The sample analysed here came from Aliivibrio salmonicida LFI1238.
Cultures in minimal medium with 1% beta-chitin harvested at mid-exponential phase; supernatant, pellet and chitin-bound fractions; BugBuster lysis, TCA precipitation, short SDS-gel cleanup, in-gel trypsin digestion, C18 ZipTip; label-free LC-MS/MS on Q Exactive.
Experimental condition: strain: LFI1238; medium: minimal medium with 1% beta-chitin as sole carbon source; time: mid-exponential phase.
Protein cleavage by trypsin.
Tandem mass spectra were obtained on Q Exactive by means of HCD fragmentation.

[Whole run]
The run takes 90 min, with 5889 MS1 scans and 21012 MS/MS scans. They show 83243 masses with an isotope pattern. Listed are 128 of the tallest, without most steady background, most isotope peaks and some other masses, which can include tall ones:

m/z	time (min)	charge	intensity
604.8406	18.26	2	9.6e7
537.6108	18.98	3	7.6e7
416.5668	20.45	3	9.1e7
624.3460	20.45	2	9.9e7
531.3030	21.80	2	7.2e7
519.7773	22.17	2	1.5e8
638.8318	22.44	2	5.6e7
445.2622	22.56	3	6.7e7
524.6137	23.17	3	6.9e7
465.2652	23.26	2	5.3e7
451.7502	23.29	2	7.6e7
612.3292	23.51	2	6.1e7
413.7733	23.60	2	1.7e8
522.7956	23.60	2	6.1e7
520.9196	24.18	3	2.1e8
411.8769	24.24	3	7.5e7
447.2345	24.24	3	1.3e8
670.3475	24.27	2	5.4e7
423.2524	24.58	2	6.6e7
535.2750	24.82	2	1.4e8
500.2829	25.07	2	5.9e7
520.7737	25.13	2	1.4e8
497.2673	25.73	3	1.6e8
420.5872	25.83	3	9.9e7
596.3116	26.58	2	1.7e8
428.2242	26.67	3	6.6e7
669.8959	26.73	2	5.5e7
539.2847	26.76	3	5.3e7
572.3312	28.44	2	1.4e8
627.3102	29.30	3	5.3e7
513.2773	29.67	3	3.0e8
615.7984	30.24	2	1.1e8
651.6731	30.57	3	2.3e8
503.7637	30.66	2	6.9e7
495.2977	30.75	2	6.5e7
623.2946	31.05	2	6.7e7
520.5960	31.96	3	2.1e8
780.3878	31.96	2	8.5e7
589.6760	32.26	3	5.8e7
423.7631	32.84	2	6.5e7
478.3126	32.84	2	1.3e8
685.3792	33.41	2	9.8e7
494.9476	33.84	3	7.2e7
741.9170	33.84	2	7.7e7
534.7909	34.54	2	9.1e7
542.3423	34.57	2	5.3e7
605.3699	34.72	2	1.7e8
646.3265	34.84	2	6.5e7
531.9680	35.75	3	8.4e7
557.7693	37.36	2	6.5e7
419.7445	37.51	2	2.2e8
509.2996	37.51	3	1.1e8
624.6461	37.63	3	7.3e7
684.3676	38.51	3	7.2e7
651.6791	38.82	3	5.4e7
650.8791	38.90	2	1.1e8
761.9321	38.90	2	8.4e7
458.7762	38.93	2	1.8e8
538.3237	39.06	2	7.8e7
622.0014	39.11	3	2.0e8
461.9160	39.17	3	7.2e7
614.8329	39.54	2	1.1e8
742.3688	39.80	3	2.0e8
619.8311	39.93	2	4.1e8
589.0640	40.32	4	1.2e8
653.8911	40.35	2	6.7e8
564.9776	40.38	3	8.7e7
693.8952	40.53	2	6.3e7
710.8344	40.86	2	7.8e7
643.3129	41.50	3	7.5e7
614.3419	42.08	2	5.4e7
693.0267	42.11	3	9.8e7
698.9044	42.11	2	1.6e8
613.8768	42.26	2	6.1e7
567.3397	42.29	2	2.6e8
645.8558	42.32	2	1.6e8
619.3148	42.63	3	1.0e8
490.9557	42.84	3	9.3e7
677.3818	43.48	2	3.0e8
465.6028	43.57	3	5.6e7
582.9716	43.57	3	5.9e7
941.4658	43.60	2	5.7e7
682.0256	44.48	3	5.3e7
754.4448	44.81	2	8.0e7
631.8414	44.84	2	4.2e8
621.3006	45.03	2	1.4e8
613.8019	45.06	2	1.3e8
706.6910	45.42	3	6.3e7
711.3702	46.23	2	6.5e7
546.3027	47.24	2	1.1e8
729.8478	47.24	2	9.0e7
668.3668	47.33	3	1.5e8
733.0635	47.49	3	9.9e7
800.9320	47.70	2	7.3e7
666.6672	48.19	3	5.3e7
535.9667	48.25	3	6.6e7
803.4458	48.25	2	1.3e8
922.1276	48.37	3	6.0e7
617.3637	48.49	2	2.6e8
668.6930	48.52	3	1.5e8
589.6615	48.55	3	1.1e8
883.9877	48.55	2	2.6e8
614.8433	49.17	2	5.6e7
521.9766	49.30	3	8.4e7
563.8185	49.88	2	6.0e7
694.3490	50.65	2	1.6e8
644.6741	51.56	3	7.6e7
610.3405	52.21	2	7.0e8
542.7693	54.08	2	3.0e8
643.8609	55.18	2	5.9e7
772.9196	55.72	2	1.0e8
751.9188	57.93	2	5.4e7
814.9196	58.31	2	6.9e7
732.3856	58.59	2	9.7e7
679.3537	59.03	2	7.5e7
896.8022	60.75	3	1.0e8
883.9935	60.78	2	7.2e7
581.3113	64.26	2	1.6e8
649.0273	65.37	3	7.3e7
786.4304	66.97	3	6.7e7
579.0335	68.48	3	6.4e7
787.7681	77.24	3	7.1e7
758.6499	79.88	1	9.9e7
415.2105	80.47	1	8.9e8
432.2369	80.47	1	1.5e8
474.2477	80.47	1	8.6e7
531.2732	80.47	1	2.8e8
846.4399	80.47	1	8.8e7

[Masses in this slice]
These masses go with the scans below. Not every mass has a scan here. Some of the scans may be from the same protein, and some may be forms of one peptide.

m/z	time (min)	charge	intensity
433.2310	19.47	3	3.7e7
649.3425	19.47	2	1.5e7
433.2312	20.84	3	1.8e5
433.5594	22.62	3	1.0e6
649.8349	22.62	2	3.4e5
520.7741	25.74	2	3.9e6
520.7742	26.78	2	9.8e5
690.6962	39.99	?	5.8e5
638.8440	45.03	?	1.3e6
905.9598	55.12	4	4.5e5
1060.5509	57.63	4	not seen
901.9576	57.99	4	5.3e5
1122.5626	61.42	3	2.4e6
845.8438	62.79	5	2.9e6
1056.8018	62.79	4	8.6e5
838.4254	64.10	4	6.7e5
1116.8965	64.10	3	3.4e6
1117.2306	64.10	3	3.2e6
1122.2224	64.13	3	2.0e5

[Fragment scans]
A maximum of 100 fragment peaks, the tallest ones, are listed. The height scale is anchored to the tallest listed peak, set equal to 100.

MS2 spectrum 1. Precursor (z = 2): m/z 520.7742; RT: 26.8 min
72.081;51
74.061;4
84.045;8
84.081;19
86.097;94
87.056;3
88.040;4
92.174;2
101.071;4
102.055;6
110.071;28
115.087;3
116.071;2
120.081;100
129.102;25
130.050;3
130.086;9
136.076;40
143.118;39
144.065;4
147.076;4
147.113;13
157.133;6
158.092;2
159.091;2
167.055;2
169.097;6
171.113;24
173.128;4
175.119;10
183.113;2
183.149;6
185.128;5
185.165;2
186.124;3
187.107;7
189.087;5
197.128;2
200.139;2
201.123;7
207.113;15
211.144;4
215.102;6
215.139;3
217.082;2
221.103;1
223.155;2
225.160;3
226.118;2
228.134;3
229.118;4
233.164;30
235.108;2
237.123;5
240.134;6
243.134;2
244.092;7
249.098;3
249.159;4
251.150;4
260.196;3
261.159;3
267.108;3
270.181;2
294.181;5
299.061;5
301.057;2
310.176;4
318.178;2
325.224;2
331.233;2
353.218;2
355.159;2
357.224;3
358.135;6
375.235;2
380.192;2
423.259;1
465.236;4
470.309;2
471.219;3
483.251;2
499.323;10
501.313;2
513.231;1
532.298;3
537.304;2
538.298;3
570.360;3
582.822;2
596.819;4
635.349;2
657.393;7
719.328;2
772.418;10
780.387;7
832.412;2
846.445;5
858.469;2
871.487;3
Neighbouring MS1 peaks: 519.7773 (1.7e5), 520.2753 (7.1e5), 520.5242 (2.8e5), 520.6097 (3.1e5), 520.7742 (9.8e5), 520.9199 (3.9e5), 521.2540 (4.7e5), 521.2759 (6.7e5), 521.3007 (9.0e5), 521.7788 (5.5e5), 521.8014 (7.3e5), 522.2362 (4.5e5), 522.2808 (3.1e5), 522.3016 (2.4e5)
Matches:
1. FLNENLYK, 98%
From: Exported protein, putative phage protein (VSAL_I1922, B6EGM7)
Peak labels: 84.045 [immonium E-H2O] | 84.081 [immonium K-NH3] | 86.097 [immonium L/I] | 87.056 [immonium N] | 102.055 [immonium E] | 120.081 [immonium F] | 129.102 [y1-H2O] | 130.086 [y1-NH3] | 136.076 [immonium Y] | 147.113 [y1] | 233.164 [a2] | 261.159 [b2] | 310.176 [y2] | 358.135 [NEN internal] | 423.259 [y3] | 471.219 [LNEN internal] | 537.304 [y4] | 780.387 [y6]

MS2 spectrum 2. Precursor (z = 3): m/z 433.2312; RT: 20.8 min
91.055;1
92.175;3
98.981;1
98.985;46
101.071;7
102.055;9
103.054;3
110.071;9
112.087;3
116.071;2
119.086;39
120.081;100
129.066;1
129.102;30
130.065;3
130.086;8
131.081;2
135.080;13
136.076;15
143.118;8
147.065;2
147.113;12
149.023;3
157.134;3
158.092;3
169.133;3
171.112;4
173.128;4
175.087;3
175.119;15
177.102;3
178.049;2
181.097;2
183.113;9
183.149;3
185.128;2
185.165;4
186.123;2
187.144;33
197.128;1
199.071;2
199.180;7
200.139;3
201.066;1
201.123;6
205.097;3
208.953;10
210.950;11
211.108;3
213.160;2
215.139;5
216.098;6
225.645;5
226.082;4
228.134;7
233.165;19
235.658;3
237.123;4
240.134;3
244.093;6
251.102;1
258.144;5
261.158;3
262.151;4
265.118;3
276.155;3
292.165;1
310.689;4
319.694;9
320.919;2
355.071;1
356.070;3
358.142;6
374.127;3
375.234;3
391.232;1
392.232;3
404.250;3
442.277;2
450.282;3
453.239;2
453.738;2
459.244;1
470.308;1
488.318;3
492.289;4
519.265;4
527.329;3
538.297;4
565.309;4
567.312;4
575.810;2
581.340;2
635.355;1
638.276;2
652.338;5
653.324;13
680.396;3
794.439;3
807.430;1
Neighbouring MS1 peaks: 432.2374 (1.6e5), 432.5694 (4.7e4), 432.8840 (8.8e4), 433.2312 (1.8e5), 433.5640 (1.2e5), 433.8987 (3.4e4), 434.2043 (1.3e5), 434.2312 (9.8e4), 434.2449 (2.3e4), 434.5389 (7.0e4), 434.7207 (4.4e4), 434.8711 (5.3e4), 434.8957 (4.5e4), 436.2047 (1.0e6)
Compared with scan 1, the neutral mass is about 257.14 Da heavier. Shared peaks include that scan's b2 and y1. Moved by the same mass: scan 1's y2 to 567.312 (y4 here), y3 to 680.396 (y5 here), y4 to 794.439 (y6 here).
Matches:
1. FLNENLYKEK, 99%
From: Exported protein, putative phage protein (VSAL_I1922, B6EGM7)
Peak labels: 102.055 [immonium E] | 120.081 [immonium F] | 129.102 [y1-H2O] | 130.086 [y1-NH3] | 136.076 [immonium Y] | 147.113 [y1] | 233.165 [a2] | 258.144 [y2-H2O] | 261.158 [b2] | 276.155 [y2] | 404.250 [y3] | 453.239 [y7-H2O++] | 453.738 [y7-H2O++ M+1] | 519.265 [y8++] | 567.312 [y4] | 575.810 [y9++] | 680.396 [y5] | 794.439 [y6]

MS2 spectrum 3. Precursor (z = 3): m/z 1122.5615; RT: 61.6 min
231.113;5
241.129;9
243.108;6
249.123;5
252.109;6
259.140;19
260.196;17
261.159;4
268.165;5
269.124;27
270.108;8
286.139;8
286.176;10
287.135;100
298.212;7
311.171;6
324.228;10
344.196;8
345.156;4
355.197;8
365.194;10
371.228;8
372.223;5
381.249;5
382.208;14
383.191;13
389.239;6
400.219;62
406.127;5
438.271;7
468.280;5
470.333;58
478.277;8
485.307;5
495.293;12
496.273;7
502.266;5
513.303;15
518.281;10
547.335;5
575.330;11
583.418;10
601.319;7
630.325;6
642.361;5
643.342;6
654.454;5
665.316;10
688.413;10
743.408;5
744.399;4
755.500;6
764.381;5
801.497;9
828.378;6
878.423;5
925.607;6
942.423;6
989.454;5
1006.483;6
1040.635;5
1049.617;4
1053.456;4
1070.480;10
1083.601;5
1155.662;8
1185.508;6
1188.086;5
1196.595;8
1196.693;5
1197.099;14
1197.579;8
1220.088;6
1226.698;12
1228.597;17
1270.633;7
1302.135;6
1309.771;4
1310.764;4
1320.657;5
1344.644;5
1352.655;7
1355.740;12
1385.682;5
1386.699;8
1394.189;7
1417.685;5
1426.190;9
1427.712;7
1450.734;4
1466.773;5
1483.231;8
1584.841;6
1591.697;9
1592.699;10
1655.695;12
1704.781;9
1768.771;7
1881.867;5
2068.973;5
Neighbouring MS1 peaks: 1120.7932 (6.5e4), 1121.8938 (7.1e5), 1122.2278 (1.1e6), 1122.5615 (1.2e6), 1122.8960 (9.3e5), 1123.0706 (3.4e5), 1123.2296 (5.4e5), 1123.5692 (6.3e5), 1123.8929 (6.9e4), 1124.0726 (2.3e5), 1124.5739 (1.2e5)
Matches:
1. NTALLFTFPLINHLINNNQDQNYM(ox)EEIK as its M+2 isotope, 99%
From: Exported protein, putative phage protein (VSAL_I1922, B6EGM7)
Peak labels: 231.113 [FT-H2O internal] | 243.108 [NQ internal] | 249.123 [FT internal] | 252.109 [NH internal] | 259.140 [a3] | 260.196 [y2] | 261.159 [LF internal] | 268.165 [TAL-H2O internal] | 269.124 [b3-H2O] | 270.108 [b3-NH3] | 286.176 [TAL internal] | 287.135 [b3] | 298.212 [ALL internal] | 324.228 [PLI internal] | 365.194 [INH internal] | 371.228 [y3-H2O] | 372.223 [a4] | 382.208 [b4-H2O] | 383.191 [b4-NH3] | 389.239 [y3] | 400.219 [b4] | 406.127 [M(ox)EE internal] | 438.271 [PLIN internal] | 478.277 [LINH internal] | 485.307 [a5] | 495.293 [b5-H2O] | 496.273 [b5-NH3] | 513.303 [b5] | 518.281 [y4] | 575.330 [PLINH internal] | 601.319 [y5-CH4SO] | 642.361 [b6-H2O] | 643.342 [b6-NH3] | 665.316 [y5] | 688.413 [PLINHL internal] | 743.408 [b7-H2O] | 744.399 [b7-NH3] | 764.381 [y6-CH4SO] | 828.378 [y6] | 878.423 [y7-CH4SO] | 942.423 [y7] | 1006.483 [y8-CH4SO] | 1053.456 [y8-NH3] | 1070.480 [y8] | 1185.508 [y9] | 1196.595 [y20-CH4SO++] | 1197.099 [y20-CH4SO++ M+1] | 1220.088 [y20-NH3++] | 1228.597 [y20++] | 1302.135 [y21++] | 1320.657 [y22-CH4SO++] | 1352.655 [y22++] | 1394.189 [y23-CH4SO++] | 1417.685 [y23-NH3++] | 1426.190 [y23++] | 1591.697 [y13-CH4SO] | 1592.699 [y13-CH4SO M+1] | 1655.695 [y13] | 1704.781 [y14-CH4SO] | 1768.771 [y14] | 1881.867 [y15] | 2068.973 [y17-CH4SO]

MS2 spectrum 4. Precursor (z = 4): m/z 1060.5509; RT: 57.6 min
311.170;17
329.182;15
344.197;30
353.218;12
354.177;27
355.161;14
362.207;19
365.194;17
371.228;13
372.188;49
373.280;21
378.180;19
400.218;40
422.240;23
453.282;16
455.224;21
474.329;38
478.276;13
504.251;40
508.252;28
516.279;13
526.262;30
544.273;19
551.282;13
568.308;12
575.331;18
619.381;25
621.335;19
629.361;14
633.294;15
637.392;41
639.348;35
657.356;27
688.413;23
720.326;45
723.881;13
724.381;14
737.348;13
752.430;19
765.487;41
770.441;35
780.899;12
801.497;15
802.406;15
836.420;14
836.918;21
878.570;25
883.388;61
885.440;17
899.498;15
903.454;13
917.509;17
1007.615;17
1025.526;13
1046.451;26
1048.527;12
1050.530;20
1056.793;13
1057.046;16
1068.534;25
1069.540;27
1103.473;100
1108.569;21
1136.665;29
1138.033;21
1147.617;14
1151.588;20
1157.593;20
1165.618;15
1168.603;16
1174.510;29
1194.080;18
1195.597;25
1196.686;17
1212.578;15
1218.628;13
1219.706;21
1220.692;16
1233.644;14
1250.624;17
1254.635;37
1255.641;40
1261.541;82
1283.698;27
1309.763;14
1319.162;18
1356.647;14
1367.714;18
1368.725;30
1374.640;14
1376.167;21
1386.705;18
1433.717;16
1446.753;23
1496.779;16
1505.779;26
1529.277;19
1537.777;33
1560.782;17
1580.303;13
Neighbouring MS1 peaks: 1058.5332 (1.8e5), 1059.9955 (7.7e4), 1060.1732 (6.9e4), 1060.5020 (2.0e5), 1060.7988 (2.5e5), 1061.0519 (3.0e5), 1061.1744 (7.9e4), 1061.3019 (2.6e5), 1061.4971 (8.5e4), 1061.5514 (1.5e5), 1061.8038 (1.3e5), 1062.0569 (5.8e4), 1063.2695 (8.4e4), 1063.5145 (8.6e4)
Matches:
1. EKNTALLFTFPLINHLINNNQDQNYM(ox)EEIKYTLLK, 99%
From: Exported protein, putative phage protein (VSAL_I1922, B6EGM7)
Peak labels: 329.182 [b6++] | 344.197 [a3] | 353.218 [EIK-H2O internal] | 354.177 [b3-H2O] | 355.161 [b3-NH3] | 362.207 [LFT internal] | 365.194 [INH internal] | 371.228 [EIK internal] | 372.188 [b3] | 373.280 [y3] | 400.218 [NTAL internal] | 455.224 [b4-H2O] | 474.329 [y4] | 478.276 [LINH internal] | 516.279 [a5] | 526.262 [b5-H2O] | 544.273 [b5] | 575.331 [PLINH internal] | 619.381 [y5-H2O] | 629.361 [a6] | 637.392 [y5] | 639.348 [b6-H2O] | 657.356 [b6] | 688.413 [PLINHL internal] | 723.881 [y11++] | 724.381 [y11++ M+1] | 752.430 [b7-H2O] | 765.487 [y6] | 770.441 [b7] | 780.899 [y12++] | 836.420 [y13-NH3++] | 836.918 [y13-NH3++ M+1] | 878.570 [y7] | 899.498 [b8-H2O] | 917.509 [b8] | 1007.615 [y8] | 1025.526 [y25+++] | 1136.665 [y9] | 1147.617 [b10-H2O] | 1165.618 [b10] | 1194.080 [y19++] | 1218.628 [y20-CH4SO++] | 1250.624 [y20++] | 1283.698 [y10] | 1319.162 [y21++] | 1376.167 [y22++] | 1446.753 [y11] | 1505.779 [y25-CH4SO++] | 1529.277 [y25-NH3++] | 1537.777 [y25++]

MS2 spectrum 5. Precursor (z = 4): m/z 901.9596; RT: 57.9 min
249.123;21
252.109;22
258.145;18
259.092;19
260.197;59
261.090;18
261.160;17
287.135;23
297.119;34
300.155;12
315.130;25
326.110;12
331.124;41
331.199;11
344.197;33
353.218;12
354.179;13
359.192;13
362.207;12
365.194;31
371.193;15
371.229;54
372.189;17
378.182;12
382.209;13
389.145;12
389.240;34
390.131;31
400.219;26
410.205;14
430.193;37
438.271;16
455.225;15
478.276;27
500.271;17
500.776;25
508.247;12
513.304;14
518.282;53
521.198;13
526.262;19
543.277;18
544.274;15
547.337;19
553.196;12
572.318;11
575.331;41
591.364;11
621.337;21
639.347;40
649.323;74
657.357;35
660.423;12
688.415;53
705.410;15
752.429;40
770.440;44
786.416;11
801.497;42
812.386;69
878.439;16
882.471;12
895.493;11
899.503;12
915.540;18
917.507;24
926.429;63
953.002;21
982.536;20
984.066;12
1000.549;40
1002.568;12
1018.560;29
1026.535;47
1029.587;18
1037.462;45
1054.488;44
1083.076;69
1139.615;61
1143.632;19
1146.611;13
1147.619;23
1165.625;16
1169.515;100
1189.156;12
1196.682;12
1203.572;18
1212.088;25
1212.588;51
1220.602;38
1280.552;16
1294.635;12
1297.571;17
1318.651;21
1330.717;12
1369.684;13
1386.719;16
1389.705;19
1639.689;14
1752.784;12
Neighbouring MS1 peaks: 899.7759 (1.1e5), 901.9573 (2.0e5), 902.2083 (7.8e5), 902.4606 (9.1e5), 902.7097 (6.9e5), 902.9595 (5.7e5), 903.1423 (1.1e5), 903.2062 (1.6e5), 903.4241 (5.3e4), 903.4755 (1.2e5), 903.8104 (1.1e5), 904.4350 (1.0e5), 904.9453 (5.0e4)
Relative to scan 4, this peptide measures about 634.37 Da lighter. The peaks in common include that scan's b3, b5, b6, b7, b8 and b10. Shifted by that mass, divided by the ion's charge: that scan's y10 to 649.323 (y5 here), y11 to 812.386 (y6 here), y25++ to 1220.602 (y20++ here).
Matches:
1. EKNTALLFTFPLINHLINNNQDQNYMEEIK, 99%
From: Exported protein, putative phage protein (VSAL_I1922, B6EGM7)
Peak labels: 249.123 [FT internal] | 252.109 [NH internal] | 258.145 [b2] | 259.092 [EE internal] | 260.197 [y2] | 261.090 [ME internal] | 261.160 [LF internal] | 287.135 [NTA internal] | 344.197 [a3] | 354.179 [b3-H2O] | 362.207 [LFT internal] | 365.194 [INH internal] | 371.229 [y3-H2O] | 372.189 [b3] | 389.240 [y3] | 390.131 [MEE internal] | 400.219 [NTAL internal] | 438.271 [PLIN internal] | 455.225 [b4-H2O] | 478.276 [LINH internal] | 500.271 [y4-H2O] | 500.776 [b9-H2O++] | 518.282 [y4] | 521.198 [DQNY internal] | 526.262 [b5-H2O] | 544.274 [b5] | 553.196 [YMEE internal] | 575.331 [PLINH internal] | 639.347 [b6-H2O] | 649.323 [y5] | 657.357 [b6] | 688.415 [PLINHL internal] | 752.429 [b7-H2O] | 770.440 [b7] | 812.386 [y6] | 899.503 [b8-H2O] | 917.507 [b8] | 926.429 [y7] | 1000.549 [b9-H2O] | 1018.560 [b9] | 1037.462 [y8-NH3] | 1054.488 [y8] | 1147.619 [b10-H2O] | 1165.625 [b10] | 1169.515 [y9] | 1212.088 [y20-NH3++] | 1212.588 [y20-NH3++ M+1] | 1220.602 [y20++] | 1280.552 [y10-NH3] | 1297.571 [y10] | 1639.689 [y13] | 1752.784 [y14]

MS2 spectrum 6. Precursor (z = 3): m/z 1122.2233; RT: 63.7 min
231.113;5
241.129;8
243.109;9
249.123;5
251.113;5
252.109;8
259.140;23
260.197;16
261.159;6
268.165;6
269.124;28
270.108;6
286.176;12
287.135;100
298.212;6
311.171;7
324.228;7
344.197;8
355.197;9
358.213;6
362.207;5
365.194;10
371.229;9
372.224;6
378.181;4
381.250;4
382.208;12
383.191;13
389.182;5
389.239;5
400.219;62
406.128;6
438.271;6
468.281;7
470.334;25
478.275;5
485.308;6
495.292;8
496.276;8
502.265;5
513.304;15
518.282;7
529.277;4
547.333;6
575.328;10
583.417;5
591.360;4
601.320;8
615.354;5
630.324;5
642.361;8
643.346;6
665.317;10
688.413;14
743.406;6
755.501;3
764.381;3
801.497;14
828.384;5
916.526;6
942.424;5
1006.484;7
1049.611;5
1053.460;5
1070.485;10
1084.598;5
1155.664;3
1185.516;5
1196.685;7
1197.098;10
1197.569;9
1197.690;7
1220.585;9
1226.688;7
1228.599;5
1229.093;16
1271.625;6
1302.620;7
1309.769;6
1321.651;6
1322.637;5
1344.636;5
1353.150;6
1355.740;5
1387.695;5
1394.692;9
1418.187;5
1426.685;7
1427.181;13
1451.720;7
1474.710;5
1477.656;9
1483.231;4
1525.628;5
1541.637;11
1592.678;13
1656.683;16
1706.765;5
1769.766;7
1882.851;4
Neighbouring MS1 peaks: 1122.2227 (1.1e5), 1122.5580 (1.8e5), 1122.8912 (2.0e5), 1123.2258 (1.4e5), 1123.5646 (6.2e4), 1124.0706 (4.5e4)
Matches:
1. NTALLFTFPLINHLIN(deam)NNQDQNYM(ox)EEIK, 50%
2. NTALLFTFPLINHLINN(deam)NQDQNYM(ox)EEIK, 20%
3. NTALLFTFPLINHLINNN(deam)QDQNYM(ox)EEIK, 15%
4. NTALLFTFPLINHLINNNQ(deam)DQNYM(ox)EEIK, 10%
From: Exported protein, putative phage protein (VSAL_I1922, B6EGM7)
Peak labels for the leading candidate: 231.113 [FT-H2O internal] | 243.109 [NQ internal] | 249.123 [FT internal] | 252.109 [NH internal] | 259.140 [a3] | 260.197 [y2] | 261.159 [LF internal] | 268.165 [TAL-H2O internal] | 269.124 [b3-H2O] | 270.108 [b3-NH3] | 286.176 [TAL internal] | 287.135 [b3] | 298.212 [ALL internal] | 324.228 [PLI internal] | 344.197 [LFT-H2O internal] | 358.213 [FPL internal] | 362.207 [LFT internal] | 365.194 [INH internal] | 371.229 [y3-H2O] | 372.224 [a4] | 382.208 [b4-H2O] | 383.191 [b4-NH3] | 389.239 [y3] | 400.219 [b4] | 406.128 [M(ox)EE internal] | 438.271 [PLIN internal] | 478.275 [LINH internal] | 485.308 [a5] | 495.292 [b5-H2O] | 496.276 [b5-NH3] | 513.304 [b5] | 518.282 [y4] | 575.328 [PLINH internal] | 601.320 [y5-CH4SO] | 642.361 [b6-H2O] | 643.346 [b6-NH3] | 665.317 [y5] | 688.413 [PLINHL internal] | 743.406 [b7-H2O] | 764.381 [y6-CH4SO] | 828.384 [y6] | 942.424 [y7] | 1006.484 [y8-CH4SO] | 1053.460 [y8-NH3] | 1070.485 [y8] | 1185.516 [y9] | 1197.098 [y20-CH4SO++] | 1220.585 [y20-NH3++] | 1229.093 [y20++] | 1302.620 [y21++] | 1344.636 [y22-NH3++] | 1353.150 [y22++] | 1394.692 [y23-CH4SO++] | 1426.685 [y23++] | 1427.181 [y23++ M+1] | 1474.710 [y24-NH3++] | 1477.656 [y12-CH4SO] | 1483.231 [y24++] | 1592.678 [y13-CH4SO] | 1656.683 [y13] | 1769.766 [y14] | 1882.851 [y15]

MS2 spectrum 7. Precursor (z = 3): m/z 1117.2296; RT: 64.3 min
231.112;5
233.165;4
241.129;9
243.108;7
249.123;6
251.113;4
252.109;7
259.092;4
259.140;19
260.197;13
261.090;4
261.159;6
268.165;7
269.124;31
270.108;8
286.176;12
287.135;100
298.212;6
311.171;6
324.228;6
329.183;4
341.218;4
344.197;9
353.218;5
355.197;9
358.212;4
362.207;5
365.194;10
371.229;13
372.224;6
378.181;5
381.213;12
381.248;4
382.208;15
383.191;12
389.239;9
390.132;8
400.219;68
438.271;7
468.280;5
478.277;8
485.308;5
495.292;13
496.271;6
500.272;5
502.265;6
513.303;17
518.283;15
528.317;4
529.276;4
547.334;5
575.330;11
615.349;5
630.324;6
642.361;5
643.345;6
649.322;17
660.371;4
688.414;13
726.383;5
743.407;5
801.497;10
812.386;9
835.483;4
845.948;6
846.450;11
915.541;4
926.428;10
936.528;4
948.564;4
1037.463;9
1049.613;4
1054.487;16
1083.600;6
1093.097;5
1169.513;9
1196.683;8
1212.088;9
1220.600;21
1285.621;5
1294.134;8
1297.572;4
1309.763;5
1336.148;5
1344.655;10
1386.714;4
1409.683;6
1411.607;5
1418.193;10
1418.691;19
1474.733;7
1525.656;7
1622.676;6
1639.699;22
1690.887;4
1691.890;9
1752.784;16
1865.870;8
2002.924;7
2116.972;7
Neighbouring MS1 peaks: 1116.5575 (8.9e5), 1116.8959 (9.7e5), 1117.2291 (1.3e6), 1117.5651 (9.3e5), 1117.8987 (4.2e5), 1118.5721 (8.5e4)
Matches:
1. NTALLFTFPLINHLINNNQDQNYMEEIK as its M+2 isotope, 99%
From: Exported protein, putative phage protein (VSAL_I1922, B6EGM7)
Peak labels: 231.112 [FT-H2O internal] | 233.165 [LF-CO internal] | 243.108 [NQ internal] | 249.123 [FT internal] | 252.109 [NH internal] | 259.092 [EE internal] | 259.140 [a3] | 260.197 [y2] | 261.090 [ME internal] | 261.159 [LF internal] | 268.165 [TAL-H2O internal] | 269.124 [b3-H2O] | 270.108 [b3-NH3] | 286.176 [TAL internal] | 287.135 [b3] | 298.212 [ALL internal] | 324.228 [PLI internal] | 341.218 [LIN internal] | 344.197 [LFT-H2O internal] | 358.212 [FPL internal] | 362.207 [LFT internal] | 365.194 [INH internal] | 371.229 [y3-H2O] | 372.224 [a4] | 382.208 [b4-H2O] | 383.191 [b4-NH3] | 389.239 [y3] | 390.132 [MEE internal] | 400.219 [b4] | 438.271 [PLIN internal] | 478.277 [LINH internal] | 485.308 [a5] | 495.292 [b5-H2O] | 496.271 [b5-NH3] | 500.272 [y4-H2O] | 513.303 [b5] | 518.283 [y4] | 575.330 [PLINH internal] | 642.361 [b6-H2O] | 643.345 [b6-NH3] | 649.322 [y5] | 660.371 [b6] | 688.414 [PLINHL internal] | 743.407 [b7-H2O] | 812.386 [y6] | 926.428 [y7] | 1037.463 [y8-NH3] | 1054.487 [y8] | 1169.513 [y9] | 1212.088 [y20-NH3++] | 1220.600 [y20++] | 1285.621 [y21-NH3++] | 1294.134 [y21++] | 1297.572 [y10] | 1336.148 [y22-NH3++] | 1344.655 [y22++] | 1409.683 [y23-NH3++] | 1411.607 [y11] | 1418.193 [y23++] | 1418.691 [y23++ M+1] | 1474.733 [y24++] | 1525.656 [y12] | 1622.676 [y13-NH3] | 1639.699 [y13] | 1752.784 [y14] | 1865.870 [y15] | 2002.924 [y16] | 2116.972 [y17]

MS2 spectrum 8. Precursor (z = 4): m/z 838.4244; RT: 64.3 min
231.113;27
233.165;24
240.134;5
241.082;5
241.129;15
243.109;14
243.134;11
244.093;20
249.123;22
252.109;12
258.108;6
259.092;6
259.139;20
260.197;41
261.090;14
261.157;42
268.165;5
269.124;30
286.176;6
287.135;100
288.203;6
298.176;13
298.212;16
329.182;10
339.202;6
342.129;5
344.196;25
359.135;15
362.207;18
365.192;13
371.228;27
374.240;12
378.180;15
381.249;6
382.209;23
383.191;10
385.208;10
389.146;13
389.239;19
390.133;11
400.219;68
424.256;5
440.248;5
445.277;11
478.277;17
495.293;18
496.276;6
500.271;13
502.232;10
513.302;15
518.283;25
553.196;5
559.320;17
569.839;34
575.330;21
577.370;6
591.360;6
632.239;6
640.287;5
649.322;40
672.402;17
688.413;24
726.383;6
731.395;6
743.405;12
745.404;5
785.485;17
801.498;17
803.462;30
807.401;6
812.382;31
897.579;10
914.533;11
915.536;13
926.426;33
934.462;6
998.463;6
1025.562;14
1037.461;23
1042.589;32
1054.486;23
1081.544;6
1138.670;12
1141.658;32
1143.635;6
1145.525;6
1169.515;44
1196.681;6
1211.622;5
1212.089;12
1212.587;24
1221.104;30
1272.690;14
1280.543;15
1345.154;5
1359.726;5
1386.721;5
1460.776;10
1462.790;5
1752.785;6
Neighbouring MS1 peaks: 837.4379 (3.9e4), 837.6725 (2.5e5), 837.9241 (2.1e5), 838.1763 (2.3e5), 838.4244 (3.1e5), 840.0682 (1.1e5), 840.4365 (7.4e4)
Matches:
1. NTALLFTFPLIN(deam)HLINNNQDQNYMEEIK as its M+2 isotope, 35%
2. NTALLFTFPLINHLINNNQDQNYMEEIK as its M+3 isotope, 25%
3. NTALLFTFPLINHLIN(deam)NNQDQNYMEEIK as its M+2 isotope, 10%
4. NTALLFTFPLINHLINN(deam)NQDQNYMEEIK as its M+2 isotope, 10%
5. other, 20%
From: Exported protein, putative phage protein (VSAL_I1922, B6EGM7), if the peptide is right
Peak labels for the leading candidate: 231.113 [FT-H2O internal] | 233.165 [LF-CO internal] | 241.082 [EE-H2O internal] | 243.109 [NQ internal] | 243.134 [EI internal] | 244.093 [QD internal] | 249.123 [FT internal] | 259.092 [EE internal] | 259.139 [a3] | 260.197 [y2] | 261.090 [ME internal] | 261.157 [LF internal] | 268.165 [TAL-H2O internal] | 269.124 [b3-H2O] | 286.176 [TAL internal] | 287.135 [b3] | 298.212 [ALL internal] | 344.196 [LFT-H2O internal] | 362.207 [LFT internal] | 371.228 [y3-H2O] | 382.209 [b4-H2O] | 383.191 [b4-NH3] | 389.239 [y3] | 390.133 [MEE internal] | 400.219 [b4] | 445.277 [ALLF internal] | 478.277 [HLIN internal] | 495.293 [b5-H2O] | 496.276 [b5-NH3] | 500.271 [y4-H2O] | 513.302 [b5] | 518.283 [y4] | 553.196 [YMEE internal] | 640.287 [y10-H2O++] | 649.322 [y5] | 743.405 [b7-H2O] | 812.382 [y6] | 926.426 [y7] | 1037.461 [y8-NH3] | 1054.486 [y8] | 1169.515 [y9] | 1212.089 [y20-H2O++] | 1212.587 [y20-NH3++] | 1280.543 [y10-NH3] | 1345.154 [y22++] | 1752.785 [y14]

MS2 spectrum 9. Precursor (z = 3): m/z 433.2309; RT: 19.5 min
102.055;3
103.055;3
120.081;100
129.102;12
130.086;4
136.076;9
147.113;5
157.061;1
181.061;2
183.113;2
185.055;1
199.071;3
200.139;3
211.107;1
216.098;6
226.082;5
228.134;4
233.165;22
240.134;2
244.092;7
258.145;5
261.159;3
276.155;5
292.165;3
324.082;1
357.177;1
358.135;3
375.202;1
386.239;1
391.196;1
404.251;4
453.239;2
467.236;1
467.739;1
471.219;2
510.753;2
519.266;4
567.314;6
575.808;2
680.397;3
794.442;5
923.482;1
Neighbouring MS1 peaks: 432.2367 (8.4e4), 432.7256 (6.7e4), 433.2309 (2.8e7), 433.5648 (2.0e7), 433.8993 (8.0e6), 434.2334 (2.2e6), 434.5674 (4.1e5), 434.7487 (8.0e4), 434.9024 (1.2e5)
Same precursor as scan 2. The peaks in common include scan 2's y1, y2, y3, y4, y5, y6, y8++ and y9++.
Matches:
1. FLNENLYKEK, 99%
From: Exported protein, putative phage protein (VSAL_I1922, B6EGM7)
Peak labels: 102.055 [immonium E] | 120.081 [immonium F] | 129.102 [y1-H2O] | 130.086 [y1-NH3] | 136.076 [immonium Y] | 147.113 [y1] | 200.139 [LN-CO internal] | 216.098 [NE-CO internal] | 226.082 [NE-H2O internal] | 228.134 [LN internal] | 233.165 [a2] | 244.092 [NE internal] | 258.145 [y2-H2O] | 261.159 [b2] | 276.155 [y2] | 292.165 [YK internal] | 357.177 [LNE internal] | 358.135 [NEN internal] | 375.202 [b3] | 386.239 [y3-H2O] | 391.196 [NLY internal] | 404.251 [y3] | 453.239 [y7-H2O++] | 471.219 [LNEN internal] | 510.753 [y8-NH3++] | 519.266 [y8++] | 567.314 [y4] | 575.808 [y9++] | 680.397 [y5] | 794.442 [y6] | 923.482 [y7]

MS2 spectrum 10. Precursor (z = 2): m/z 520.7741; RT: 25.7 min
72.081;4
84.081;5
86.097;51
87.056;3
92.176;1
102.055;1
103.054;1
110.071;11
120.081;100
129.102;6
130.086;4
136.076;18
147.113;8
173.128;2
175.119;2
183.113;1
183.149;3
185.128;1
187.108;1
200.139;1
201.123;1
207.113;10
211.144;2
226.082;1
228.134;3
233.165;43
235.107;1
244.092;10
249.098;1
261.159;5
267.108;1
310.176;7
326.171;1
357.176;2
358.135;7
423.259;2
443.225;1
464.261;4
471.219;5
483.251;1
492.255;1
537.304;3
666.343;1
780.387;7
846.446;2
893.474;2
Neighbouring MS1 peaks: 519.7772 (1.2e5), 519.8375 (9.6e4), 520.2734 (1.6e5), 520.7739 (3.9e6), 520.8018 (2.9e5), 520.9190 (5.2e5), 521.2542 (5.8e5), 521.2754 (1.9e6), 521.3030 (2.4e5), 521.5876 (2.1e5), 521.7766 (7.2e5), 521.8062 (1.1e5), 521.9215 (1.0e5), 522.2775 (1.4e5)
Same precursor as scan 1. Shared peaks include that scan's b2, y1, y2, y3, y4 and y6.
Matches:
1. FLNENLYK, 99%
From: Exported protein, putative phage protein (VSAL_I1922, B6EGM7)
Peak labels: 84.081 [immonium K-NH3] | 86.097 [immonium L/I] | 87.056 [immonium N] | 102.055 [immonium E] | 120.081 [immonium F] | 129.102 [y1-H2O] | 130.086 [y1-NH3] | 136.076 [immonium Y] | 147.113 [y1] | 200.139 [LN-CO internal] | 226.082 [NE-H2O internal] | 228.134 [LN internal] | 233.165 [a2] | 244.092 [NE internal] | 261.159 [b2] | 310.176 [y2] | 357.176 [LNE internal] | 358.135 [NEN internal] | 423.259 [y3] | 471.219 [LNEN internal] | 537.304 [y4] | 666.343 [y5] | 780.387 [y6] | 893.474 [y7]

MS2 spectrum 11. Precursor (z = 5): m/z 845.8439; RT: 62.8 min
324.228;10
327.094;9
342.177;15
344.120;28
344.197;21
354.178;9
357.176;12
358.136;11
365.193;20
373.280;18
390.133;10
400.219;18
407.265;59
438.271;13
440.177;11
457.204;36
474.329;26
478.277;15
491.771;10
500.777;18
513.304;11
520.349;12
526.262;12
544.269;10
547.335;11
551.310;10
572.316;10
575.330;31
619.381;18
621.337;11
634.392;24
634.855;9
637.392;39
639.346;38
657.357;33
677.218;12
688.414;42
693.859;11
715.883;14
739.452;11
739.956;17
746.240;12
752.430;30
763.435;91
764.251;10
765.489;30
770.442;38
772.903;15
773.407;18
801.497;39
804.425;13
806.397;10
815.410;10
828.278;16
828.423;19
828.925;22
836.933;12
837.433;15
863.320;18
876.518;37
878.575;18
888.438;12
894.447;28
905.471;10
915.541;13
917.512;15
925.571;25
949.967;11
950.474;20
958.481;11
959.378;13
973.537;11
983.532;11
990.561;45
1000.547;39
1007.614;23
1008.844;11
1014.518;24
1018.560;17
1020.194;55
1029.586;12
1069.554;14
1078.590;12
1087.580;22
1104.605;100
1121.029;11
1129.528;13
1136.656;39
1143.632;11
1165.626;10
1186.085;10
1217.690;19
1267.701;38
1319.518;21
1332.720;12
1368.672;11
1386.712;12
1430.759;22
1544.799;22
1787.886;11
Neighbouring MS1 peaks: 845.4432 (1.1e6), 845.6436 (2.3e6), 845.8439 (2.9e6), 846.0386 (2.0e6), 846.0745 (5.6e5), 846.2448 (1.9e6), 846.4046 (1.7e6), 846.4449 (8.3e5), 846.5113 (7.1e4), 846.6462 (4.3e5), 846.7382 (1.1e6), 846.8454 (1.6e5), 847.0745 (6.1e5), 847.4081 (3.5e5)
Matches:
1. EKNTALLFTFPLINHLINNNQDQNYMEEIKYTLLK as its M+2 isotope, 85%
2. EKNTALLFTFPLIN(deam)HLINNNQDQNYMEEIKYTLLK as its M+1 isotope, 10%
From: Exported protein, putative phage protein (VSAL_I1922, B6EGM7)
Peak labels for the leading candidate: 324.228 [PLI internal] | 342.177 [INN internal] | 344.197 [a3] | 354.178 [b3-H2O] | 358.136 [NQD internal] | 365.193 [INH internal] | 373.280 [y3] | 390.133 [MEE internal] | 400.219 [NTAL internal] | 438.271 [PLIN internal] | 474.329 [y4] | 478.277 [LINH internal] | 500.777 [b9-H2O++] | 526.262 [b5-H2O] | 544.269 [b5] | 575.330 [PLINH internal] | 619.381 [y5-H2O] | 637.392 [y5] | 639.346 [b6-H2O] | 657.357 [b6] | 688.414 [PLINHL internal] | 715.883 [y11++] | 752.430 [b7-H2O] | 765.489 [y6] | 770.442 [b7] | 772.903 [y12++] | 773.407 [y12++ M+1] | 828.423 [y13-NH3++] | 828.925 [y13-NH3++ M+1] | 836.933 [y13++] | 837.433 [y13++ M+1] | 878.575 [y7] | 894.447 [y14++] | 917.512 [b8] | 949.967 [y15-NH3++] | 950.474 [y15-NH3++ M+1] | 958.481 [y15++] | 990.561 [a9] | 1000.547 [b9-H2O] | 1007.614 [y8] | 1018.560 [b9] | 1020.194 [y25+++] | 1121.029 [y18-NH3++] | 1136.656 [y9] | 1165.626 [b10] | 1186.085 [y19++] | 1267.701 [y10] | 1430.759 [y11] | 1544.799 [y12] | 1787.886 [y14]

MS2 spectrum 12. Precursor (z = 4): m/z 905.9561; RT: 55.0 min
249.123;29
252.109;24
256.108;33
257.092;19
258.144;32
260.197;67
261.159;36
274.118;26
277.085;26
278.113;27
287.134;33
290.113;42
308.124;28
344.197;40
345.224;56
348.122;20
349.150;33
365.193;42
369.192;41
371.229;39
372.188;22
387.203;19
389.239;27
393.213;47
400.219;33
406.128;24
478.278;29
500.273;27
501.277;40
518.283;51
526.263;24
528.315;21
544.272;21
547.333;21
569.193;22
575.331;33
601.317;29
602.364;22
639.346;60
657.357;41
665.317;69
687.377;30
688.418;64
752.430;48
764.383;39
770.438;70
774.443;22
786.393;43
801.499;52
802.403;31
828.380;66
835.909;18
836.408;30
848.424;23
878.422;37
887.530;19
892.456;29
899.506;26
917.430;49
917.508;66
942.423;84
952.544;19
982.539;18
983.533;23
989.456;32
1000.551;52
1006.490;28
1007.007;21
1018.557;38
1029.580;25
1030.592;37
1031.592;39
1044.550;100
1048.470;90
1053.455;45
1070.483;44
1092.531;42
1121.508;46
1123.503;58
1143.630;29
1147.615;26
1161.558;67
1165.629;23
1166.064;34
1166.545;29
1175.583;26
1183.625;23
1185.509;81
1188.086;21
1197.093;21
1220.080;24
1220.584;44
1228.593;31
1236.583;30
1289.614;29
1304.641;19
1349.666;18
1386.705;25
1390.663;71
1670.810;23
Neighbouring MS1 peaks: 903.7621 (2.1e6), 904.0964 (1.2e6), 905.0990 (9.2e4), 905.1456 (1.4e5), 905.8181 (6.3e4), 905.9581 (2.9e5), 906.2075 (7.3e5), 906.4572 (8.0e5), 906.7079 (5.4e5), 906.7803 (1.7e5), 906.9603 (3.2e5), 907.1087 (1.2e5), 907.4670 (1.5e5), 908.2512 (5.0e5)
Against scan 5, the neutral mass is about 15.99 Da heavier. Shared peaks include scan 5's b6, b7, b8, b9, b10, y2, y3 and y4. Shifted by that mass: that scan's y5 to 665.317, y6 to 828.380, y7 to 942.423, y8 to 1070.483, y9 to 1185.509.
Matches:
1. EKNTALLFTFPLINHLINNNQDQNYM(ox)EEIK, 99%
From: Exported protein, putative phage protein (VSAL_I1922, B6EGM7)
Peak labels: 258.144 [b2] | 260.197 [y2] | 287.134 [NTA internal] | 344.197 [a3] | 365.193 [INH internal] | 371.229 [y3-H2O] | 372.188 [b3] | 389.239 [y3] | 400.219 [NTAL internal] | 406.128 [M(ox)EE internal] | 478.278 [LINH internal] | 500.273 [y4-H2O] | 518.283 [y4] | 526.263 [b5-H2O] | 544.272 [b5] | 569.193 [YM(ox)EE internal] | 575.331 [PLINH internal] | 601.317 [y5-CH4SO] | 639.346 [b6-H2O] | 657.357 [b6] | 665.317 [y5] | 688.418 [PLINHL internal] | 752.430 [b7-H2O] | 764.383 [y6-CH4SO] | 770.438 [b7] | 828.380 [y6] | 878.422 [y7-CH4SO] | 899.506 [b8-H2O] | 917.508 [b8] | 942.423 [y7] | 1000.551 [b9-H2O] | 1006.490 [y8-CH4SO] | 1018.557 [b9] | 1053.455 [y8-NH3] | 1070.483 [y8] | 1121.508 [y9-CH4SO] | 1147.615 [b10-H2O] | 1165.629 [b10] | 1185.509 [y9] | 1220.080 [y20-NH3++] | 1220.584 [y20-NH3++ M+1] | 1228.593 [y20++]

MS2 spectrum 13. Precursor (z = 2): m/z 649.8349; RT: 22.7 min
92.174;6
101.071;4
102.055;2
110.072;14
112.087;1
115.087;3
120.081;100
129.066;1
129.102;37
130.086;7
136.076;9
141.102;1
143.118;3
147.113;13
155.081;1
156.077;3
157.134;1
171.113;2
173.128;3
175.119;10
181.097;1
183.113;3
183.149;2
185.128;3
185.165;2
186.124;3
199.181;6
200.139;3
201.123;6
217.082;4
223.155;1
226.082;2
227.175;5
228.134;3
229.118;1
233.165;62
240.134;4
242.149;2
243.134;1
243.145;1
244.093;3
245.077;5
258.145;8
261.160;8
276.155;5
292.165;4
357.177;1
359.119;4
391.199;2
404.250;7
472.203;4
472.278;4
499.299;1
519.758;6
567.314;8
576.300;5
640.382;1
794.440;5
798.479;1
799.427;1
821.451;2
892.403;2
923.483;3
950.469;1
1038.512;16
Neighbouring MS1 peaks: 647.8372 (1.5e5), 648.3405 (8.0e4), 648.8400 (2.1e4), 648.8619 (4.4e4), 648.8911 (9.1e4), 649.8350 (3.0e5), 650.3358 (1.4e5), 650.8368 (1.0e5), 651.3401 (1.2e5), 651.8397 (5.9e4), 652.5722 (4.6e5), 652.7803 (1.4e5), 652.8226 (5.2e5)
Against scan 2, this peptide measures about 0.98 Da heavier. Recurring here: that scan's b2, y1, y2, y3, y4 and y6. Shifted by that mass, divided by the ion's charge: that scan's y8++ to 519.758, y9++ to 576.300.
Matches:
1. FLN(deam)ENLYKEK, 99%
From: Exported protein, putative phage protein (VSAL_I1922, B6EGM7)
Peak labels: 102.055 [immonium E] | 120.081 [immonium F] | 129.102 [y1-H2O] | 130.086 [y1-NH3] | 136.076 [immonium Y] | 147.113 [y1] | 200.139 [NL-CO internal] | 201.123 [LN(deam)-CO internal] | 217.082 [N(deam)E-CO internal] | 226.082 [EN-H2O internal] | 228.134 [NL internal] | 229.118 [LN(deam) internal] | 233.165 [a2] | 244.093 [EN internal] | 245.077 [N(deam)E internal] | 258.145 [y2-H2O] | 261.160 [b2] | 276.155 [y2] | 292.165 [YK internal] | 357.177 [ENL internal] | 359.119 [N(deam)EN internal] | 391.199 [NLY internal] | 404.250 [y3] | 472.203 [LN(deam)EN internal] | 519.758 [y8++] | 567.314 [y4] | 576.300 [y9++] | 794.440 [y6] | 923.483 [y7] | 1038.512 [y8]

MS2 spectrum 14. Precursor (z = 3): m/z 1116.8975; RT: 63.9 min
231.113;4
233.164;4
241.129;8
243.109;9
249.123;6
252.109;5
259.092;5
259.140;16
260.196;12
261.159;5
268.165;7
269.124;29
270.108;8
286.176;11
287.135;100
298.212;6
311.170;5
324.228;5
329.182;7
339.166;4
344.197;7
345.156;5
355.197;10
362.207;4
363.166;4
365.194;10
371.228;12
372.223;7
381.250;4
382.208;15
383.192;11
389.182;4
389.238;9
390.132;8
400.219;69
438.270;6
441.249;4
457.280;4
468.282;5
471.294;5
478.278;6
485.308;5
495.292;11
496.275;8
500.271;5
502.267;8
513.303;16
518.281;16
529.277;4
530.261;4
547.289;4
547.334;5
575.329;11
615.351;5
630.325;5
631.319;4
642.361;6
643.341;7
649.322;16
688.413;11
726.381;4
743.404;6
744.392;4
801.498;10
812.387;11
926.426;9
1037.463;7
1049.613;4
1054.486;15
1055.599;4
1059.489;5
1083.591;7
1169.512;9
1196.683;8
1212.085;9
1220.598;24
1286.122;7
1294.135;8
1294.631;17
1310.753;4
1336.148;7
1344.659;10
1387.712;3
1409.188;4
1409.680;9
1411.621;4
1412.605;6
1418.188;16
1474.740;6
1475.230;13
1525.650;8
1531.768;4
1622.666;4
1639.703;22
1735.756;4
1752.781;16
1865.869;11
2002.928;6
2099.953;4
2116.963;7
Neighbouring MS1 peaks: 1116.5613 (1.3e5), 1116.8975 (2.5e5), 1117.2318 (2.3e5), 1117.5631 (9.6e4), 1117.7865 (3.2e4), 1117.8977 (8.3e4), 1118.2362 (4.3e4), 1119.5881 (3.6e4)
Matches:
1. NTALLFTFPLINHLINNNQDQNYMEEIK as its M+1 isotope, 99%
From: Exported protein, putative phage protein (VSAL_I1922, B6EGM7)
Peak labels: 231.113 [FT-H2O internal] | 233.164 [LF-CO internal] | 243.109 [NQ internal] | 249.123 [FT internal] | 252.109 [NH internal] | 259.092 [EE internal] | 259.140 [a3] | 260.196 [y2] | 261.159 [LF internal] | 268.165 [TAL-H2O internal] | 269.124 [b3-H2O] | 270.108 [b3-NH3] | 286.176 [TAL internal] | 287.135 [b3] | 298.212 [ALL internal] | 324.228 [PLI internal] | 344.197 [LFT-H2O internal] | 362.207 [LFT internal] | 365.194 [INH internal] | 371.228 [y3-H2O] | 372.223 [a4] | 382.208 [b4-H2O] | 383.192 [b4-NH3] | 389.238 [y3] | 390.132 [MEE internal] | 400.219 [b4] | 438.270 [PLIN internal] | 471.294 [FPLI internal] | 478.278 [LINH internal] | 485.308 [a5] | 495.292 [b5-H2O] | 496.275 [b5-NH3] | 500.271 [y4-H2O] | 513.303 [b5] | 518.281 [y4] | 575.329 [PLINH internal] | 642.361 [b6-H2O] | 643.341 [b6-NH3] | 649.322 [y5] | 688.413 [PLINHL internal] | 743.404 [b7-H2O] | 744.392 [b7-NH3] | 812.387 [y6] | 926.426 [y7] | 1037.463 [y8-NH3] | 1054.486 [y8] | 1169.512 [y9] | 1212.085 [y20-NH3++] | 1220.598 [y20++] | 1294.135 [y21++] | 1294.631 [y21++ M+1] | 1336.148 [y22-NH3++] | 1344.659 [y22++] | 1409.188 [y23-H2O++] | 1409.680 [y23-NH3++] | 1411.621 [y11] | 1418.188 [y23++] | 1474.740 [y24++] | 1475.230 [y24++ M+1] | 1525.650 [y12] | 1622.666 [y13-NH3] | 1639.703 [y13] | 1735.756 [y14-NH3] | 1752.781 [y14] | 1865.869 [y15] | 2002.928 [y16] | 2099.953 [y17-NH3] | 2116.963 [y17]

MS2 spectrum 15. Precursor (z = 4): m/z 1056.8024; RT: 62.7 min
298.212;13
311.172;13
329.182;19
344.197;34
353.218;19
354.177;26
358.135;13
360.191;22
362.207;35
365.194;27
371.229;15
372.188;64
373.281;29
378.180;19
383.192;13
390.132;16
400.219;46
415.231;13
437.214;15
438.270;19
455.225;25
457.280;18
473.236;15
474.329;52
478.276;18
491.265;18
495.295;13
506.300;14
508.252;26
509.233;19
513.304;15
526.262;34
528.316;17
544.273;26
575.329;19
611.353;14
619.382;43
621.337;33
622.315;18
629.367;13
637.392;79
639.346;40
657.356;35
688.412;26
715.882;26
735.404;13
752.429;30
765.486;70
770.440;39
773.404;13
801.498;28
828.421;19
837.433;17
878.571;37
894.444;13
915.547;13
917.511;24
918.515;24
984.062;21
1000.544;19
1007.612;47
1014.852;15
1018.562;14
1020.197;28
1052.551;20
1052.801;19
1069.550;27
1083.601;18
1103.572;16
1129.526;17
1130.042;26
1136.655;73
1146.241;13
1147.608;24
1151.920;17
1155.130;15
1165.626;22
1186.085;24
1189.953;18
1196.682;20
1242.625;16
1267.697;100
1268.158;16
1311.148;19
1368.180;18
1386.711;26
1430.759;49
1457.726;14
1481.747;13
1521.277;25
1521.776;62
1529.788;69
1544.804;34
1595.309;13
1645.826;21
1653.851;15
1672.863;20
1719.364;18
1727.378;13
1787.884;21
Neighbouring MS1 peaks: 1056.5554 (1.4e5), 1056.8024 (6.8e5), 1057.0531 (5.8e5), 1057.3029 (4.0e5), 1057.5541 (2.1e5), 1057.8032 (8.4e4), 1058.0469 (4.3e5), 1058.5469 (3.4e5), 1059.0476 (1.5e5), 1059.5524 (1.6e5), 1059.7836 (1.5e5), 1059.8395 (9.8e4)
Matches:
1. EKNTALLFTFPLINHLINNNQDQNYMEEIKYTLLK as its M+1 isotope, 98%
From: Exported protein, putative phage protein (VSAL_I1922, B6EGM7)
Peak labels: 298.212 [ALL internal] | 329.182 [b6++] | 344.197 [a3] | 353.218 [EIK-H2O internal] | 354.177 [b3-H2O] | 358.135 [NQD internal] | 362.207 [LFT internal] | 365.194 [INH internal] | 371.229 [EIK internal] | 372.188 [b3] | 373.281 [y3] | 390.132 [MEE internal] | 400.219 [NTAL internal] | 415.231 [KNTA internal] | 438.270 [PLIN internal] | 455.225 [b4-H2O] | 473.236 [b4] | 474.329 [y4] | 478.276 [LINH internal] | 506.300 [IKYT internal] | 526.262 [b5-H2O] | 544.273 [b5] | 575.329 [PLINH internal] | 619.382 [y5-H2O] | 637.392 [y5] | 639.346 [b6-H2O] | 657.356 [b6] | 688.412 [PLINHL internal] | 715.882 [y11++] | 752.429 [b7-H2O] | 765.486 [y6] | 770.440 [b7] | 828.421 [y13-NH3++] | 878.571 [y7] | 894.444 [y14++] | 917.511 [b8] | 918.515 [b8 M+1] | 1000.544 [b9-H2O] | 1007.612 [y8] | 1018.562 [b9] | 1020.197 [y25+++] | 1136.655 [y9] | 1147.608 [b10-H2O] | 1151.920 [y28+++] | 1165.626 [b10] | 1186.085 [y19++] | 1242.625 [y20++] | 1267.697 [y10] | 1311.148 [y21++] | 1368.180 [y22++] | 1430.759 [y11] | 1521.277 [y25-NH3++] | 1521.776 [y25-NH3++ M+1] | 1529.788 [y25++] | 1544.804 [y12] | 1653.851 [y27++] | 1672.863 [y13] | 1727.378 [y28++] | 1787.884 [y14]

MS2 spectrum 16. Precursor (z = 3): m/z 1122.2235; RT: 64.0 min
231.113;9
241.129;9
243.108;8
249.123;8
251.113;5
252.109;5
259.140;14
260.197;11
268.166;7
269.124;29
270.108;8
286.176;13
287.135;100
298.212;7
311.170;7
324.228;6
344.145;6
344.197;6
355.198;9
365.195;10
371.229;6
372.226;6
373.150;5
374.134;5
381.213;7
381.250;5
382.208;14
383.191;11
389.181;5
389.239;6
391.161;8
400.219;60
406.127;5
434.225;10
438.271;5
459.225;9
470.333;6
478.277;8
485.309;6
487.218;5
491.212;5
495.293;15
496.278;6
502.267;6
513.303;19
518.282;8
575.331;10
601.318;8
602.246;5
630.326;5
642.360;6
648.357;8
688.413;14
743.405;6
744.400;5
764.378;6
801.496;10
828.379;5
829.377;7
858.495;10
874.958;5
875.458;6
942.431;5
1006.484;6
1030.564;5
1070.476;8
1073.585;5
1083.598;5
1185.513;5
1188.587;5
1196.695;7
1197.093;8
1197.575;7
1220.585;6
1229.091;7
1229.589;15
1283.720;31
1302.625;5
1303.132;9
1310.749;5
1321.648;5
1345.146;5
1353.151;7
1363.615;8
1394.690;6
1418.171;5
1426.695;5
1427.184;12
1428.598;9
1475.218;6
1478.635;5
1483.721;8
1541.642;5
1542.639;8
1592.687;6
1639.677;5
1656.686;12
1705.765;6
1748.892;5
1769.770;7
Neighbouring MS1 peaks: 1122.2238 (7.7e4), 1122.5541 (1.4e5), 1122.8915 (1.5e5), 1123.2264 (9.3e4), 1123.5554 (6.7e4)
Against scan 12, this peptide measures about 256.15 Da lighter. The peaks in common include that scan's y2, y3, y4, y6, y7, y8 and y9.
Matches:
1. NTALLFTFPLINHLINNN(deam)QDQNYM(ox)EEIK, 55%
2. NTALLFTFPLINHLINNNQ(deam)DQNYM(ox)EEIK, 35%
3. NTALLFTFPLINHLINN(deam)NQDQNYM(ox)EEIK, 5%
From: Exported protein, putative phage protein (VSAL_I1922, B6EGM7)
Peak labels for the leading candidate: 231.113 [FT-H2O internal] | 243.108 [QN internal] | 249.123 [FT internal] | 252.109 [NH internal] | 259.140 [a3] | 260.197 [y2] | 268.166 [TAL-H2O internal] | 269.124 [b3-H2O] | 270.108 [b3-NH3] | 286.176 [TAL internal] | 287.135 [b3] | 298.212 [ALL internal] | 324.228 [PLI internal] | 365.195 [INH internal] | 371.229 [y3-H2O] | 372.226 [a4] | 382.208 [b4-H2O] | 383.191 [b4-NH3] | 389.239 [y3] | 400.219 [b4] | 406.127 [M(ox)EE internal] | 438.271 [PLIN internal] | 478.277 [LINH internal] | 485.309 [a5] | 495.293 [b5-H2O] | 496.278 [b5-NH3] | 513.303 [b5] | 518.282 [y4] | 575.331 [PLINH internal] | 601.318 [y5-CH4SO] | 642.360 [b6-H2O] | 688.413 [PLINHL internal] | 743.405 [b7-H2O] | 744.400 [b7-NH3] | 764.378 [y6-CH4SO] | 828.379 [y6] | 942.431 [y7] | 1006.484 [y8-CH4SO] | 1070.476 [y8] | 1185.513 [y9] | 1197.093 [y20-CH4SO++] | 1220.585 [y20-NH3++] | 1229.091 [y20++] | 1229.589 [y20++ M+1] | 1302.625 [y21++] | 1303.132 [y21++ M+1] | 1353.151 [y22++] | 1394.690 [y23-CH4SO++] | 1418.171 [y23-NH3++] | 1426.695 [y23++] | 1428.598 [y11] | 1478.635 [y12-CH4SO] | 1542.639 [y12] | 1592.687 [y13-CH4SO] | 1639.677 [y13-NH3] | 1656.686 [y13] | 1705.765 [y14-CH4SO] | 1769.770 [y14]

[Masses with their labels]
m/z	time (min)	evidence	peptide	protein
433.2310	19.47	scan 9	FLNENLYKEK	Exported protein, putative phage protein (B6EGM7)
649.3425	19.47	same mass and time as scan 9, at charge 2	FLNENLYKEK	Exported protein, putative phage protein (B6EGM7)
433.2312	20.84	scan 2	FLNENLYKEK	Exported protein, putative phage protein (B6EGM7)
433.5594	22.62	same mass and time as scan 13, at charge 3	FLN(deam)ENLYKEK	Exported protein, putative phage protein (B6EGM7)
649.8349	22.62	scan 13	FLN(deam)ENLYKEK	Exported protein, putative phage protein (B6EGM7)
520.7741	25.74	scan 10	FLNENLYK	Exported protein, putative phage protein (B6EGM7)
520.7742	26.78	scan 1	FLNENLYK	Exported protein, putative phage protein (B6EGM7)
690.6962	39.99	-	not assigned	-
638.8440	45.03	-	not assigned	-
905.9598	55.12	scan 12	EKNTALLFTFPLINHLINNNQDQNYM(ox)EEIK	Exported protein, putative phage protein (B6EGM7)
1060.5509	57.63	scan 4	EKNTALLFTFPLINHLINNNQDQNYM(ox)EEIKYTLLK	Exported protein, putative phage protein (B6EGM7)
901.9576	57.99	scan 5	EKNTALLFTFPLINHLINNNQDQNYMEEIK	Exported protein, putative phage protein (B6EGM7)
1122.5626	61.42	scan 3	NTALLFTFPLINHLINNNQDQNYM(ox)EEIK as its M+2 isotope	Exported protein, putative phage protein (B6EGM7)
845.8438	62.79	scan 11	EKNTALLFTFPLINHLINNNQDQNYMEEIKYTLLK as its M+2 isotope	Exported protein, putative phage protein (B6EGM7)
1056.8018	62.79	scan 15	EKNTALLFTFPLINHLINNNQDQNYMEEIKYTLLK as its M+1 isotope	Exported protein, putative phage protein (B6EGM7)
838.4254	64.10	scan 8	NTALLFTFPLIN(deam)HLINNNQDQNYMEEIK as its M+2 isotope (only a guess)	Exported protein, putative phage protein (B6EGM7), if the peptide is right
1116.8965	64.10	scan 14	NTALLFTFPLINHLINNNQDQNYMEEIK as its M+1 isotope	Exported protein, putative phage protein (B6EGM7)
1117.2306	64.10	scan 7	NTALLFTFPLINHLINNNQDQNYMEEIK as its M+2 isotope	Exported protein, putative phage protein (B6EGM7)
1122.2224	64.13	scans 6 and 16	NTALLFTFPLINHLINNN(deam)QDQNYM(ox)EEIK (site uncertain)	Exported protein, putative phage protein (B6EGM7)

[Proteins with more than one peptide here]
- Scans 1, 2, 3, 4, 5, 6, 7, 9, 10, 11, 12, 13, 14, 15 and 16: 5 peptides of Exported protein, putative phage protein (VSAL_I1922, B6EGM7). These scans cover residues 317-359 of its 741 residues. Scan 8 may belong here too.